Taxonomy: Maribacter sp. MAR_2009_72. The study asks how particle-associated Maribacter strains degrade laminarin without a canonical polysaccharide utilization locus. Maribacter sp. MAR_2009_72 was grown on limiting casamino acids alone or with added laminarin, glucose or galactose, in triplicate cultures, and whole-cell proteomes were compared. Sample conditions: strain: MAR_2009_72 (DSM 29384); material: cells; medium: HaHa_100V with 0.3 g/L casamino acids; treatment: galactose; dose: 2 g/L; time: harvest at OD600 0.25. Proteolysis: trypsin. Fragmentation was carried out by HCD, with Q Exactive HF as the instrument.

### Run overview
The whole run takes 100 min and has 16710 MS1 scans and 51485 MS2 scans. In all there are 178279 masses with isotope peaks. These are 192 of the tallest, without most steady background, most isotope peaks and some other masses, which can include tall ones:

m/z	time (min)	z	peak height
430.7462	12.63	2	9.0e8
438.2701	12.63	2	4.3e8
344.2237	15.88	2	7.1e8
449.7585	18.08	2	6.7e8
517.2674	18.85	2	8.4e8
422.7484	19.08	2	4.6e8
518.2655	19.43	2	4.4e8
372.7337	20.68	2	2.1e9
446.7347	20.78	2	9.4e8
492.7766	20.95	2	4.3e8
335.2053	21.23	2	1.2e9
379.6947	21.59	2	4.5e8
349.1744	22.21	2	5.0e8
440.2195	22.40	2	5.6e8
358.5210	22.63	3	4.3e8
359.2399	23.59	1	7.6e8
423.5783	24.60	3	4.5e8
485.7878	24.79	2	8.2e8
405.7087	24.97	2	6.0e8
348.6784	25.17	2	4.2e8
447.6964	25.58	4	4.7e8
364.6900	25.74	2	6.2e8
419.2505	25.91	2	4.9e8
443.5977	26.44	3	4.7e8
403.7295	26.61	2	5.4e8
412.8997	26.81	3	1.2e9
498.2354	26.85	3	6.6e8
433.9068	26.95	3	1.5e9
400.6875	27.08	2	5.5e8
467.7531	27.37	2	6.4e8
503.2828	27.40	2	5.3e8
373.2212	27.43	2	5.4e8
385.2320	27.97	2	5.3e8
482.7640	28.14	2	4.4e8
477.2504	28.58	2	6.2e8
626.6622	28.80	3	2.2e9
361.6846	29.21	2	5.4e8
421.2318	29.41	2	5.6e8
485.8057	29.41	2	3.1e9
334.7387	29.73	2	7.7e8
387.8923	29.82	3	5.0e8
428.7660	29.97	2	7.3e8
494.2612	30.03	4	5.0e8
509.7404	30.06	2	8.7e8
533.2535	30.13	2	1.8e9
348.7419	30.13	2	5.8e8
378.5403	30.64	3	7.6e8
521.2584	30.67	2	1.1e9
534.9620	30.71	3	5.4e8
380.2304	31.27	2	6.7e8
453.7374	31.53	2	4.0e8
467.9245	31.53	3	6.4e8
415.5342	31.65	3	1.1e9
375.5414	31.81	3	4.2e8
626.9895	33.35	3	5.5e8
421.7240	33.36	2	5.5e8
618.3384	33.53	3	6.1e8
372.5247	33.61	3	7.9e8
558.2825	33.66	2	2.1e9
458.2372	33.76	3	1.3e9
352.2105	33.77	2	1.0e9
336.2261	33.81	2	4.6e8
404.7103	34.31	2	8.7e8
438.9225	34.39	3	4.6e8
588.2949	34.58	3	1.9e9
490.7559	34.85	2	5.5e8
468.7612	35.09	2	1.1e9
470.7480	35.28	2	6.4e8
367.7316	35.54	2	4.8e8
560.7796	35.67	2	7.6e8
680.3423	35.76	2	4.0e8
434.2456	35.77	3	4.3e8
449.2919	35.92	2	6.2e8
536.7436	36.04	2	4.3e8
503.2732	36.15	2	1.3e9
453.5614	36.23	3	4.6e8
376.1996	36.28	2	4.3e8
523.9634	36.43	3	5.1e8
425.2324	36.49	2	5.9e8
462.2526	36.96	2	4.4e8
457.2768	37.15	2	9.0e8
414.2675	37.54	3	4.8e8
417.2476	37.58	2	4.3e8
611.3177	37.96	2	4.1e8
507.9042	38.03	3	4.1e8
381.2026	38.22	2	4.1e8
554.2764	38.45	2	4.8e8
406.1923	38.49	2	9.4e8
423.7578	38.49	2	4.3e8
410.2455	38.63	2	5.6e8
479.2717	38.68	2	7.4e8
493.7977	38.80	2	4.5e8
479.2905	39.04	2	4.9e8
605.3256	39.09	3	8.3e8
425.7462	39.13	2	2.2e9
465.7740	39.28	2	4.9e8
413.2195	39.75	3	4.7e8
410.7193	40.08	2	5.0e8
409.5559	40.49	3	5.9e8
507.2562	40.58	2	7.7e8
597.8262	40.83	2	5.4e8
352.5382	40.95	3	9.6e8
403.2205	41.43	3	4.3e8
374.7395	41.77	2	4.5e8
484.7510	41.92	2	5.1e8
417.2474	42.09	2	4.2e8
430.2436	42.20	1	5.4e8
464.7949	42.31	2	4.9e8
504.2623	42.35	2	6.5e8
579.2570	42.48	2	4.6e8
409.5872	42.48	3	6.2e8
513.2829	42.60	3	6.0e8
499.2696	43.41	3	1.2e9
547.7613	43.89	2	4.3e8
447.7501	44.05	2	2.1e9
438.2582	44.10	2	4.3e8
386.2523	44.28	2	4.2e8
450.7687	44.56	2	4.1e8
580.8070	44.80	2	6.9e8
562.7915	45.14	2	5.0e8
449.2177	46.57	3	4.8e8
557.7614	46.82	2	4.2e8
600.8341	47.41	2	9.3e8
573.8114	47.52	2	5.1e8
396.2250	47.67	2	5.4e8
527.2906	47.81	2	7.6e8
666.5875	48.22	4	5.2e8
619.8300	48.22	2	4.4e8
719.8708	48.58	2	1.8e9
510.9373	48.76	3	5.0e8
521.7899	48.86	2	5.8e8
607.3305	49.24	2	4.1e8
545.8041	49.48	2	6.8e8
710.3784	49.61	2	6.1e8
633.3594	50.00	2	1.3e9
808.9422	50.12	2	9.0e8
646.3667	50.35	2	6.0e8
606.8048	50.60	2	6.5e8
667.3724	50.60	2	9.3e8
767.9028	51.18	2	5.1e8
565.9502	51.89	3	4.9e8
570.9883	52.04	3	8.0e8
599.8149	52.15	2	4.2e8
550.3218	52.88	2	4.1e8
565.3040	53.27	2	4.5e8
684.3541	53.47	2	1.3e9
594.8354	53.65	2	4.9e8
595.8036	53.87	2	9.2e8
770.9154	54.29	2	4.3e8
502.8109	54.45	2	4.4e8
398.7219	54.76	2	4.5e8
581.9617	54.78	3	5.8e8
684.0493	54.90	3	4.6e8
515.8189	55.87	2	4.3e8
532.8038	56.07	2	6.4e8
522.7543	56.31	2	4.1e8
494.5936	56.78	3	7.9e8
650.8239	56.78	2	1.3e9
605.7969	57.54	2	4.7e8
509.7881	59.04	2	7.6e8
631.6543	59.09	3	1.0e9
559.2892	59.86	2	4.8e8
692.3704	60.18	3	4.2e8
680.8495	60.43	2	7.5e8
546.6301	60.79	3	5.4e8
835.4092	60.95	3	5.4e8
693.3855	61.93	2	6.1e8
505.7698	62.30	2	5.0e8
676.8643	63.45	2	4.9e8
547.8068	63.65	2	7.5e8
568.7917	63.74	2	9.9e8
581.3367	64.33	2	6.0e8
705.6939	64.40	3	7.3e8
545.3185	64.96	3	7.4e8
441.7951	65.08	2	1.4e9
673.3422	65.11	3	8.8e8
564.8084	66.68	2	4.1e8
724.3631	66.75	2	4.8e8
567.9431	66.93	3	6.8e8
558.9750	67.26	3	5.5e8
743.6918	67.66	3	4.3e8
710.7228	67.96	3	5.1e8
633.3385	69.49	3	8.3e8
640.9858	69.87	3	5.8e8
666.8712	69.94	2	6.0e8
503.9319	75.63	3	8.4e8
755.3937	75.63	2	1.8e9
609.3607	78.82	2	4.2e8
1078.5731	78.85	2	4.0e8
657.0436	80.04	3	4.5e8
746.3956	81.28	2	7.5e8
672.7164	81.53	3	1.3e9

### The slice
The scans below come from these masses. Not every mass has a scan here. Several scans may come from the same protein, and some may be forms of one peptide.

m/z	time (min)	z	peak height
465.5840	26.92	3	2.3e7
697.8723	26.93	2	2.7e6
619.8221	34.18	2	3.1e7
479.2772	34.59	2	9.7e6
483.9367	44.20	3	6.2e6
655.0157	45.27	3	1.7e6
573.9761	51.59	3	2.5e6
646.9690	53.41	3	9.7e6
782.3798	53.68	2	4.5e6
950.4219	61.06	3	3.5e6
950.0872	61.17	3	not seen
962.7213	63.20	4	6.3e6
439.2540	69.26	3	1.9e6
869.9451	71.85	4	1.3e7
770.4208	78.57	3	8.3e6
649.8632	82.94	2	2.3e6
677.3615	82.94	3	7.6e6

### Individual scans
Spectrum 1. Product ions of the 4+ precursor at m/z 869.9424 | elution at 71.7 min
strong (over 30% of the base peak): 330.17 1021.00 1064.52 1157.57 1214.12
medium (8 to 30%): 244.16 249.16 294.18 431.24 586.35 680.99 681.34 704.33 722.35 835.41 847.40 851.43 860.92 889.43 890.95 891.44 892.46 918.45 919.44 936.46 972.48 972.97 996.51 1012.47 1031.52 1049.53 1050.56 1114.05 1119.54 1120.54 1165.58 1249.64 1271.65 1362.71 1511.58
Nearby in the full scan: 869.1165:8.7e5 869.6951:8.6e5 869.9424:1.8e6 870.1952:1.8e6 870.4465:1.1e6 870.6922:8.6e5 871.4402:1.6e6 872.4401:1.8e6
Peptide: TLDLTGYTAILSVSPYYNRPTQEGIYQHFK with an M+1 precursor
Match confidence: probable
Assignments:
m/z 1021.00: y16++
m/z 1064.52: y17++
m/z 1157.57: y19++
m/z 330.17: b3
m/z 1214.12: y20++
m/z 918.45: b9-H2O
m/z 1114.05: y18++
m/z 722.35: y5
m/z 972.48: y15++
m/z 936.46: b9
m/z 431.24: y3
m/z 892.46: y7
m/z 890.95: y14++
m/z 1049.53: b10
m/z 680.99: y16+++
m/z 1012.47: y16-NH3++
m/z 847.40: b8-H2O
m/z 294.18: y2
m/z 1031.52: b10-H2O

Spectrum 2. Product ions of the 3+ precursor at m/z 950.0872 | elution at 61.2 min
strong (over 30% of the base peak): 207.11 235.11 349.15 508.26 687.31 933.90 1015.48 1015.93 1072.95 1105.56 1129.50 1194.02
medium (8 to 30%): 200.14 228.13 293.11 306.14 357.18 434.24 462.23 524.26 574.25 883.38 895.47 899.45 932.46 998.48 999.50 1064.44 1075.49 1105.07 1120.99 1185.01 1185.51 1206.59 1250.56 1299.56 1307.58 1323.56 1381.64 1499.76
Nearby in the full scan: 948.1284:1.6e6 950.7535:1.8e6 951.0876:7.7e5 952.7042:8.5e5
Peptide: YANLELDYTYNDENDPNRFYYR
Match confidence: probable
Assignments:
m/z 1129.50: y17++
m/z 1194.02: y18++
m/z 349.15: b3
m/z 1072.95: y16++
m/z 508.26: y7++
m/z 207.11: a2
m/z 687.31: y10++
m/z 933.90: y14++
m/z 235.11: b2
m/z 1185.51: y18-NH3++
m/z 1307.58: y20++
m/z 1250.56: y19++
m/z 883.38: y13++
m/z 228.13: internal NL
m/z 200.14: internal NL-CO
m/z 357.18: internal NLE
m/z 434.24: a4
m/z 1185.01: y18-H2O++
m/z 1064.44: y16-NH3++
m/z 462.23: b4
m/z 998.48: y7-NH3
m/z 1120.99: y17-NH3++
m/z 574.25: b5-NH3

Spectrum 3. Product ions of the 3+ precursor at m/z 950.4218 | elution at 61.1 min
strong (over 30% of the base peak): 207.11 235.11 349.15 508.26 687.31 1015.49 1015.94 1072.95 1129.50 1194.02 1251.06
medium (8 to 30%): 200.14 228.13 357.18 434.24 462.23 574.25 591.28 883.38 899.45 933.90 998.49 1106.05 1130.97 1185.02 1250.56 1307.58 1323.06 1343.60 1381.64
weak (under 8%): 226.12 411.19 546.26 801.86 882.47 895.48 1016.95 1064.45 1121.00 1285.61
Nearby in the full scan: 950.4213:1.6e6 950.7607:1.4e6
Peptide: YANLELDYTYNDENDPNRFYYR with an M+1 precursor
Match confidence: probable
Assignments:
m/z 1129.50: y17++
m/z 1194.02: y18++
m/z 1072.95: y16++
m/z 349.15: b3
m/z 235.11: b2
m/z 207.11: a2
m/z 508.26: y7++
m/z 687.31: y10++
m/z 1251.06: y19++ M+1
m/z 933.90: y14++
m/z 1307.58: y20++
m/z 200.14: internal NL-CO
m/z 1250.56: y19++
m/z 228.13: internal NL
m/z 1185.02: y18-H2O++
m/z 883.38: y13++
m/z 434.24: a4
m/z 574.25: b5-NH3
m/z 462.23: b4
m/z 357.18: internal NLE
m/z 591.28: b5
m/z 998.49: y7-NH3
m/z 1064.45: y16-NH3++
m/z 801.86: y12++

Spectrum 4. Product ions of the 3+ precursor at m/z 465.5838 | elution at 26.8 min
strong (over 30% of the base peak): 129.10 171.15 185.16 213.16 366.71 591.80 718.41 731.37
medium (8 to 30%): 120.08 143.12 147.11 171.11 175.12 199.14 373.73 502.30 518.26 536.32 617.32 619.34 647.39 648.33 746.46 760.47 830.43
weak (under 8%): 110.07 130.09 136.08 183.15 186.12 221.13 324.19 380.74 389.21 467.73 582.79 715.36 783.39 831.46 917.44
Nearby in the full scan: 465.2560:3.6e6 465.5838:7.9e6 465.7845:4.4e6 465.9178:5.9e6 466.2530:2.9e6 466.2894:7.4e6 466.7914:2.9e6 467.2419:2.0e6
Peptide: VIFTSDATTQRR
Match confidence: probable
Source protein: Uncharacterized protein (SAMN05192545_0053, A0ABY0U0Q8, Maribacter dokdonensis)
Assignments:
m/z 591.80: y10++
m/z 185.16: a2
m/z 213.16: b2
m/z 366.71: y6++
m/z 120.08: immonium F
m/z 518.26: y9++
m/z 175.12: y1
m/z 648.33: y11++
m/z 582.79: y10-H2O++
m/z 467.73: y8++
m/z 917.44: y8-NH3

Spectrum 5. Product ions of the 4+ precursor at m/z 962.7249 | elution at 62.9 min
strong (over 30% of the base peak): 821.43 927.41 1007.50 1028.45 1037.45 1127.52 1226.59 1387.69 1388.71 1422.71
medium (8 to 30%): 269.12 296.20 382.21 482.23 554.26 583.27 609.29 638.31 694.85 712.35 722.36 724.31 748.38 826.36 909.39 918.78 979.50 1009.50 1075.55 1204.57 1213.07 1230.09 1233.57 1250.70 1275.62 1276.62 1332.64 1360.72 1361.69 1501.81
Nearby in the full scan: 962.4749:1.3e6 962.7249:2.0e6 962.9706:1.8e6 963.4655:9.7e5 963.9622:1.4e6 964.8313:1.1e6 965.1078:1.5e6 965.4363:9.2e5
Peptide: unknown

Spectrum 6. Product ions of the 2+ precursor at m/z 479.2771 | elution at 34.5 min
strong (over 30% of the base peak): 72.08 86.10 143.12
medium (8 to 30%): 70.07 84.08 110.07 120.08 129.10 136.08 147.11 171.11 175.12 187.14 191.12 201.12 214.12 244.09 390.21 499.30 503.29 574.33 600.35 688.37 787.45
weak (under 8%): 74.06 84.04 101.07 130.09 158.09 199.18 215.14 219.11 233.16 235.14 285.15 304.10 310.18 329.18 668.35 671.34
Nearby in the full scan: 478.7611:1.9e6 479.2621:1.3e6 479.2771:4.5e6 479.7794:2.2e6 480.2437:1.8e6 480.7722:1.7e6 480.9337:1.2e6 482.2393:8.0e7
Peptide: GIVNALQSR
Match confidence: secure
Assignments:
m/z 72.08: immonium V
m/z 86.10: immonium L/I
m/z 143.12: a2
m/z 688.37: y6
m/z 171.11: b2
m/z 503.29: y4
m/z 574.33: y5
m/z 390.21: y3
m/z 787.45: y7
m/z 214.12: internal VN
m/z 175.12: y1
m/z 101.07: immonium Q
m/z 84.04: immonium Q-NH3
m/z 329.18: internal LQS
m/z 285.15: internal VNA
m/z 671.34: y6-NH3
m/z 158.09: y1-NH3

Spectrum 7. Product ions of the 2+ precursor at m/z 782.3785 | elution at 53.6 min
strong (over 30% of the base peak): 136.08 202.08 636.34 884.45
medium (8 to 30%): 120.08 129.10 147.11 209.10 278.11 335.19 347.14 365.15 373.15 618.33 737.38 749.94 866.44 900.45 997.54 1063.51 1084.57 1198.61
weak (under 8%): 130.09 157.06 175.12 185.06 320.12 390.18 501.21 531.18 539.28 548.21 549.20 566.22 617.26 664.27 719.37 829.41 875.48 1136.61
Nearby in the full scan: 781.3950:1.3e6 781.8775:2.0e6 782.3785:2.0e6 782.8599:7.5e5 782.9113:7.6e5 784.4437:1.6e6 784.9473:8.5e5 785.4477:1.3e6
Peptide: SNYNSIFTPGFTSK with an M+1 precursor
Match confidence: secure
Source protein: histidine kinase (SAMN05192540_0813, A0A1H4K8L7, Maribacter dokdonensis)
Assignments:
m/z 636.34: y6
m/z 202.08: b2
m/z 884.45: y8
m/z 136.08: immonium Y
m/z 737.38: y7
m/z 1084.57: y10
m/z 129.10: y1-H2O
m/z 335.19: y3
m/z 365.15: b3
m/z 997.54: y9
m/z 278.11: internal NY
m/z 147.11: y1
m/z 1198.61: y11
m/z 618.33: y6-H2O
m/z 120.08: immonium F
m/z 347.14: b3-H2O
m/z 866.44: y8-H2O
m/z 130.09: y1-NH3
m/z 719.37: y7-H2O
m/z 185.06: b2-NH3
m/z 539.28: y5
m/z 548.21: b5-H2O
m/z 566.22: b5
m/z 549.20: b5-NH3

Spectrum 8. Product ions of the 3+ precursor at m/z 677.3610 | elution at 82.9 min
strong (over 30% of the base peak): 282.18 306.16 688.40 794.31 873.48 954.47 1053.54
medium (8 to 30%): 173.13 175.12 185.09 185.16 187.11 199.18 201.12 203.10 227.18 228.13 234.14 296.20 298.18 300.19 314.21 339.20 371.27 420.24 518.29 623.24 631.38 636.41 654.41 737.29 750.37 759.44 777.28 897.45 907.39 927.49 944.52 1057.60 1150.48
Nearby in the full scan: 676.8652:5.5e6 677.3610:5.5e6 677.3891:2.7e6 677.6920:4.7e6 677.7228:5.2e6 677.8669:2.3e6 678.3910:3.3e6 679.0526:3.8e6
Peptide: LLSILNILNELGNSDDMR
Match confidence: secure
Assignments:
m/z 794.31: y7
m/z 306.16: y2
m/z 199.18: a2
m/z 907.39: y8
m/z 1150.48: y10
m/z 227.18: b2
m/z 737.29: y6
m/z 175.12: y1
m/z 296.20: b3-H2O
m/z 777.28: y7-NH3
m/z 636.41: b6-H2O
m/z 623.24: y5
m/z 314.21: b3
Probably co-isolated: VSLVGFGSWSVSK (2+, m/z 676.86): b2 187.11, y2 234.14, b3 300.19, y4 420.24, y8 897.45, y9 954.47, y10 1053.54

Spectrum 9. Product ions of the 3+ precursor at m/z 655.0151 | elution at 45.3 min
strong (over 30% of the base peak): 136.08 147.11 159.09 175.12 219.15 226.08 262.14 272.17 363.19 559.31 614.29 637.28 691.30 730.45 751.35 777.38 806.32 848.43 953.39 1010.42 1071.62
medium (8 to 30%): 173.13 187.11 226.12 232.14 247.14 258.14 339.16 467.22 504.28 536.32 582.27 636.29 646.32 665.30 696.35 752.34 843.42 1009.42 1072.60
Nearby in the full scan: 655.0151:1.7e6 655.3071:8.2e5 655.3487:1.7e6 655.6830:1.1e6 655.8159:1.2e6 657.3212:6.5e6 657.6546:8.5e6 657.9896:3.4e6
Peptide: VFQNNTSTPMILINKDK
Match confidence: probable
Source protein: histidine kinase (SAMN05192540_0813, A0A1H4K8L7, Maribacter dokdonensis)
Assignments:
m/z 1071.62: y9
m/z 147.11: y1
m/z 219.15: a2
m/z 730.45: y6
m/z 262.14: y2
m/z 536.32: y9++
m/z 504.28: y4
m/z 187.11: y3-NH3++
m/z 247.14: b2

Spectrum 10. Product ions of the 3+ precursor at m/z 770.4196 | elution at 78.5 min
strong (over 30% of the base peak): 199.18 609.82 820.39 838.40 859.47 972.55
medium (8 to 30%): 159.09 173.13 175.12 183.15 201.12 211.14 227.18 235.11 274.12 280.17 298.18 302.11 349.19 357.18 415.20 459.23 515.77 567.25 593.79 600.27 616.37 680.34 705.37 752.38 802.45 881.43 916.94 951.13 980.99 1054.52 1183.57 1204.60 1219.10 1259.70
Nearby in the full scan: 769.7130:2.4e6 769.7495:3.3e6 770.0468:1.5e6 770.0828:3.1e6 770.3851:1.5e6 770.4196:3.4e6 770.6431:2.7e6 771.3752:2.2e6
Peptide: ETAHQIGTPLSSLLGWNELLK with an M+2 precursor
Match confidence: favoured
Other candidates: ETAHQIGTPLSSLLGWNEILK with an M+2 precursor [outside chance]
I/L variants: identical fragment masses.
Source protein: histidine kinase (SAMN05192540_0813, A0A1H4K8L7, Maribacter dokdonensis)
Assignments (best match):
m/z 859.47: y7
m/z 972.55: y8
m/z 838.40: b8
m/z 820.39: b8-H2O
m/z 199.18: internal LL-CO
m/z 802.45: y6
m/z 183.15: internal PL-CO
m/z 1204.60: b12-H2O
m/z 159.09: immonium W
m/z 680.34: b6
m/z 459.23: b9-H2O++
m/z 211.14: internal PL
m/z 616.37: y5
m/z 280.17: internal PLS-H2O
m/z 201.12: internal LS
m/z 567.25: b5
m/z 227.18: internal LL
m/z 357.18: internal NEL
m/z 298.18: internal PLS
m/z 1259.70: y11
m/z 173.13: internal LS-CO
m/z 515.77: b10-H2O++

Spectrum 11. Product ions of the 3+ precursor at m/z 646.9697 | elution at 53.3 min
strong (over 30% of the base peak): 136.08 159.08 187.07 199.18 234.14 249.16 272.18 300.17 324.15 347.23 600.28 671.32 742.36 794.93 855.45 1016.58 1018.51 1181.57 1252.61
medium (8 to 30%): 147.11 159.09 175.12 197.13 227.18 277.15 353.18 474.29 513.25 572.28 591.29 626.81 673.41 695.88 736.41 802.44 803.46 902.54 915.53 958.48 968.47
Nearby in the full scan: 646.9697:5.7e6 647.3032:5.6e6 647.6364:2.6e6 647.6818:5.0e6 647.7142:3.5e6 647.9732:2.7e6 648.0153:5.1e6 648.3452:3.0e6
Peptide: DAEGNSLAYYLAASHNSR
Match confidence: secure
Assignments:
m/z 159.08: a2
m/z 136.08: immonium Y
m/z 742.36: y7
m/z 855.45: y8
m/z 1018.51: y9
m/z 187.07: b2
m/z 671.32: y6
m/z 600.28: y5
m/z 1181.57: y10
m/z 249.16: internal YL-CO
m/z 1252.61: y11
m/z 175.12: y1
m/z 626.81: y11++
m/z 277.15: internal YL
m/z 591.29: y10++
m/z 513.25: y4

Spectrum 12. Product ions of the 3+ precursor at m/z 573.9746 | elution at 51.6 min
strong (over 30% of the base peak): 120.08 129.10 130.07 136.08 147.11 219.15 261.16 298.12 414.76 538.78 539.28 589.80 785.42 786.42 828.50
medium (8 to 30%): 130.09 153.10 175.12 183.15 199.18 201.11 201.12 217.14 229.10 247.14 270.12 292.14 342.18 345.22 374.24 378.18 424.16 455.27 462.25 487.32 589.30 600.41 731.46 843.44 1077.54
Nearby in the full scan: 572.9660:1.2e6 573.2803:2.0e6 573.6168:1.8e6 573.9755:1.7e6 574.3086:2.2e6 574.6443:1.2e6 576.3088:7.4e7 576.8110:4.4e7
Relative to scan 9, the neutral mass is about 243.12 Da lighter. Recurring here: scan 9's b2 and y1. Shifted by that mass, divided by the ion's charge: scan 9's y4 to 261.16 (y2 here), y6 to 487.32 (y4 here), y9 to 828.50 (y7 here), y9++ to 414.76 (y7++ here).
Peptide: VFQNNTSTPMILINK
Match confidence: secure
Source protein: histidine kinase (SAMN05192540_0813, A0A1H4K8L7, Maribacter dokdonensis)
Assignments:
m/z 120.08: immonium F
m/z 129.10: y1-H2O
m/z 828.50: y7
m/z 219.15: a2
m/z 414.76: y7++
m/z 147.11: y1
m/z 261.16: y2
m/z 342.18: internal PMI
m/z 600.41: y5
m/z 487.32: y4
m/z 455.27: internal PMIL
m/z 130.09: y1-NH3
m/z 247.14: b2
m/z 731.46: y6
m/z 374.24: y3

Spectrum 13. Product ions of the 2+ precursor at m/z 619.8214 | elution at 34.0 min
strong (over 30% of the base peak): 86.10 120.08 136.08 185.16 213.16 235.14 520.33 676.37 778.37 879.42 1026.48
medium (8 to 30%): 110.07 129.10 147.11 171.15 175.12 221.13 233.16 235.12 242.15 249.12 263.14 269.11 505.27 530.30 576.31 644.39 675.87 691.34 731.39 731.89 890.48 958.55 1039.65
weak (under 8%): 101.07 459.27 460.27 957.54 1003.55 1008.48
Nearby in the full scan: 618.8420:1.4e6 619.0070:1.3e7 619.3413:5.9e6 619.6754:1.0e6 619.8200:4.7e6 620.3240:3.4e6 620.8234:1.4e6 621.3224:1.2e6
Peptide: VIFTSDATTQR
Match confidence: secure
Source protein: Uncharacterized protein (SAMN05192545_0053, A0ABY0U0Q8, Maribacter dokdonensis)
Assignments:
m/z 185.16: a2
m/z 86.10: immonium L/I
m/z 1026.48: y9
m/z 213.16: b2
m/z 778.37: y7
m/z 879.42: y8
m/z 120.08: immonium F
m/z 576.31: y5
m/z 175.12: y1
m/z 691.34: y6
m/z 221.13: internal FT-CO
m/z 249.12: internal FT
m/z 505.27: y4
m/z 101.07: immonium Q
m/z 1008.48: y9-H2O

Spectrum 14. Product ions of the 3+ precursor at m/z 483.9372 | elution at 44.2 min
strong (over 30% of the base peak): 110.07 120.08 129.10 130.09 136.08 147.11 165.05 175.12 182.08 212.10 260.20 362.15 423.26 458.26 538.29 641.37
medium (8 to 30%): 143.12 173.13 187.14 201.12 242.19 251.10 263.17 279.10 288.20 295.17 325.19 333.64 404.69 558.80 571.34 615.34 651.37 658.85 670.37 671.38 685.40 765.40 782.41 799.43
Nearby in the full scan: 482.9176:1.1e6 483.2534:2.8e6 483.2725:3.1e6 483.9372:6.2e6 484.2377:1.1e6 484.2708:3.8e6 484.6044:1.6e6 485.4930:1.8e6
Peptide: KLSEINNLDYLK
Match confidence: secure
Assignments:
m/z 136.08: immonium Y
m/z 129.10: y1-H2O
m/z 538.29: y4
m/z 147.11: y1
m/z 458.26: b4
m/z 130.09: y1-NH3
m/z 260.20: y2
m/z 423.26: y3
m/z 765.40: y6
m/z 651.37: y5
m/z 571.34: b5
m/z 782.41: b7-NH3
m/z 279.10: internal DY
m/z 173.13: internal LS-CO
m/z 251.10: internal DY-CO
m/z 242.19: b2
m/z 685.40: b6
m/z 799.43: b7
m/z 201.12: internal LS

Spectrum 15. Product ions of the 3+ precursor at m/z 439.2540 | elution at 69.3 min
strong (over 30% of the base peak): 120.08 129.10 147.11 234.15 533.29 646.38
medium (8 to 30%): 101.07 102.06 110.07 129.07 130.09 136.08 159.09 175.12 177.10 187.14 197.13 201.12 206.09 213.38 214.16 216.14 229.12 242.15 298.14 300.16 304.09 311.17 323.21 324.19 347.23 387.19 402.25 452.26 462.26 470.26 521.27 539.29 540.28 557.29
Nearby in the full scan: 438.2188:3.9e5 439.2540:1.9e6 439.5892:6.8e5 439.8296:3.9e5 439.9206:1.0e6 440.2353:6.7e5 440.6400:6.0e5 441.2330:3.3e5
Peptide: QIVESIIADISK
Match confidence: secure
Assignments:
m/z 533.29: y5
m/z 129.10: y1-H2O
m/z 646.38: y6
m/z 234.15: y2
m/z 147.11: y1
m/z 539.29: b5-H2O
m/z 242.15: b2
m/z 462.26: y4
m/z 347.23: y3
m/z 130.09: y1-NH3
m/z 102.06: immonium E
m/z 300.16: internal IAD
m/z 216.14: y2-H2O
m/z 324.19: b3-NH3
m/z 214.16: a2
m/z 557.29: b5
m/z 101.07: a1
m/z 470.26: b4
m/z 201.12: internal SI
m/z 323.21: b3-H2O
m/z 229.12: internal VE
m/z 387.19: internal ADIS

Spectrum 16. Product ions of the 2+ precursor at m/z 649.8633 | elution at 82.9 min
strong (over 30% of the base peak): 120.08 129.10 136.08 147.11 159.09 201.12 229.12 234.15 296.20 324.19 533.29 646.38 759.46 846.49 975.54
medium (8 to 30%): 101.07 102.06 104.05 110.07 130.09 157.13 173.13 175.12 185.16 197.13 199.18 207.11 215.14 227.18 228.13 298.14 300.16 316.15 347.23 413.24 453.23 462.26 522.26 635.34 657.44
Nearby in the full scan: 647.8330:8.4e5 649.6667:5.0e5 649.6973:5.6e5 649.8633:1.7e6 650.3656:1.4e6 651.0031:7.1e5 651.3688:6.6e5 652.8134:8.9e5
Against scan 15, this peptide measures about 17.03 Da lighter. Recurring here: scan 15's y1, y2, y3, y4, y5 and y6. Shifted by that mass: scan 15's b4 to 453.23.
Peptide: (pyro)-QIVESIIADISK
Match confidence: secure
Assignments:
m/z 646.38: y6
m/z 324.19: b3
m/z 846.49: y8
m/z 533.29: y5
m/z 229.12: internal VE
m/z 129.10: y1-H2O
m/z 234.15: y2
m/z 201.12: internal SI
m/z 147.11: y1
m/z 296.20: a3
m/z 975.54: y9
m/z 759.46: y7
m/z 462.26: y4
m/z 300.16: internal IAD
m/z 173.13: internal SI-CO
m/z 347.23: y3
m/z 522.26: b5-H2O
m/z 453.23: b4
m/z 102.06: immonium E
m/z 130.09: y1-NH3
m/z 199.18: internal II-CO
m/z 197.13: a2
m/z 207.11: b2-H2O
m/z 101.07: immonium Q
m/z 413.24: internal IIAD
m/z 227.18: internal II
m/z 635.34: b6-H2O

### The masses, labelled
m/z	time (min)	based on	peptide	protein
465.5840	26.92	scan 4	VIFTSDATTQRR	Uncharacterized protein (A0ABY0U0Q8)
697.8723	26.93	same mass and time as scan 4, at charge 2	VIFTSDATTQRR	Uncharacterized protein (A0ABY0U0Q8)
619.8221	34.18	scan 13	VIFTSDATTQR	Uncharacterized protein (A0ABY0U0Q8)
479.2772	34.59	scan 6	GIVNALQSR	-
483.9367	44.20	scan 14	KLSEINNLDYLK	-
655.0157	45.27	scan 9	VFQNNTSTPMILINKDK	histidine kinase (A0A1H4K8L7)
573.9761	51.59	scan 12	VFQNNTSTPMILINK	histidine kinase (A0A1H4K8L7)
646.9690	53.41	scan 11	DAEGNSLAYYLAASHNSR	-
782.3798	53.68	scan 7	SNYNSIFTPGFTSK with an M+1 precursor	histidine kinase (A0A1H4K8L7)
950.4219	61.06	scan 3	YANLELDYTYNDENDPNRFYYR with an M+1 precursor	-
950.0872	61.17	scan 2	YANLELDYTYNDENDPNRFYYR	-
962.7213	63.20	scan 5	unassigned	-
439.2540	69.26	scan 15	QIVESIIADISK	-
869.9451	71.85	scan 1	TLDLTGYTAILSVSPYYNRPTQEGIYQHFK with an M+1 precursor	-
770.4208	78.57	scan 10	ETAHQIGTPLSSLLGWNELLK with an M+2 precursor (I or L uncertain)	histidine kinase (A0A1H4K8L7)
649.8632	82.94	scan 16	(pyro)-QIVESIIADISK	-
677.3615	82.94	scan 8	LLSILNILNELGNSDDMR	-

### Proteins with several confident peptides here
- Scans 4 and 13: 2 peptides of Uncharacterized protein (SAMN05192545_0053, A0ABY0U0Q8, Maribacter dokdonensis). These scans cover residues 81-92 of its 365 residues.
- Scans 7, 9, 10 and 12: 4 peptides of histidine kinase (SAMN05192540_0813, A0A1H4K8L7, Maribacter dokdonensis). These scans cover residues 70-86, 181-201 and 326-339 of its 382 residues.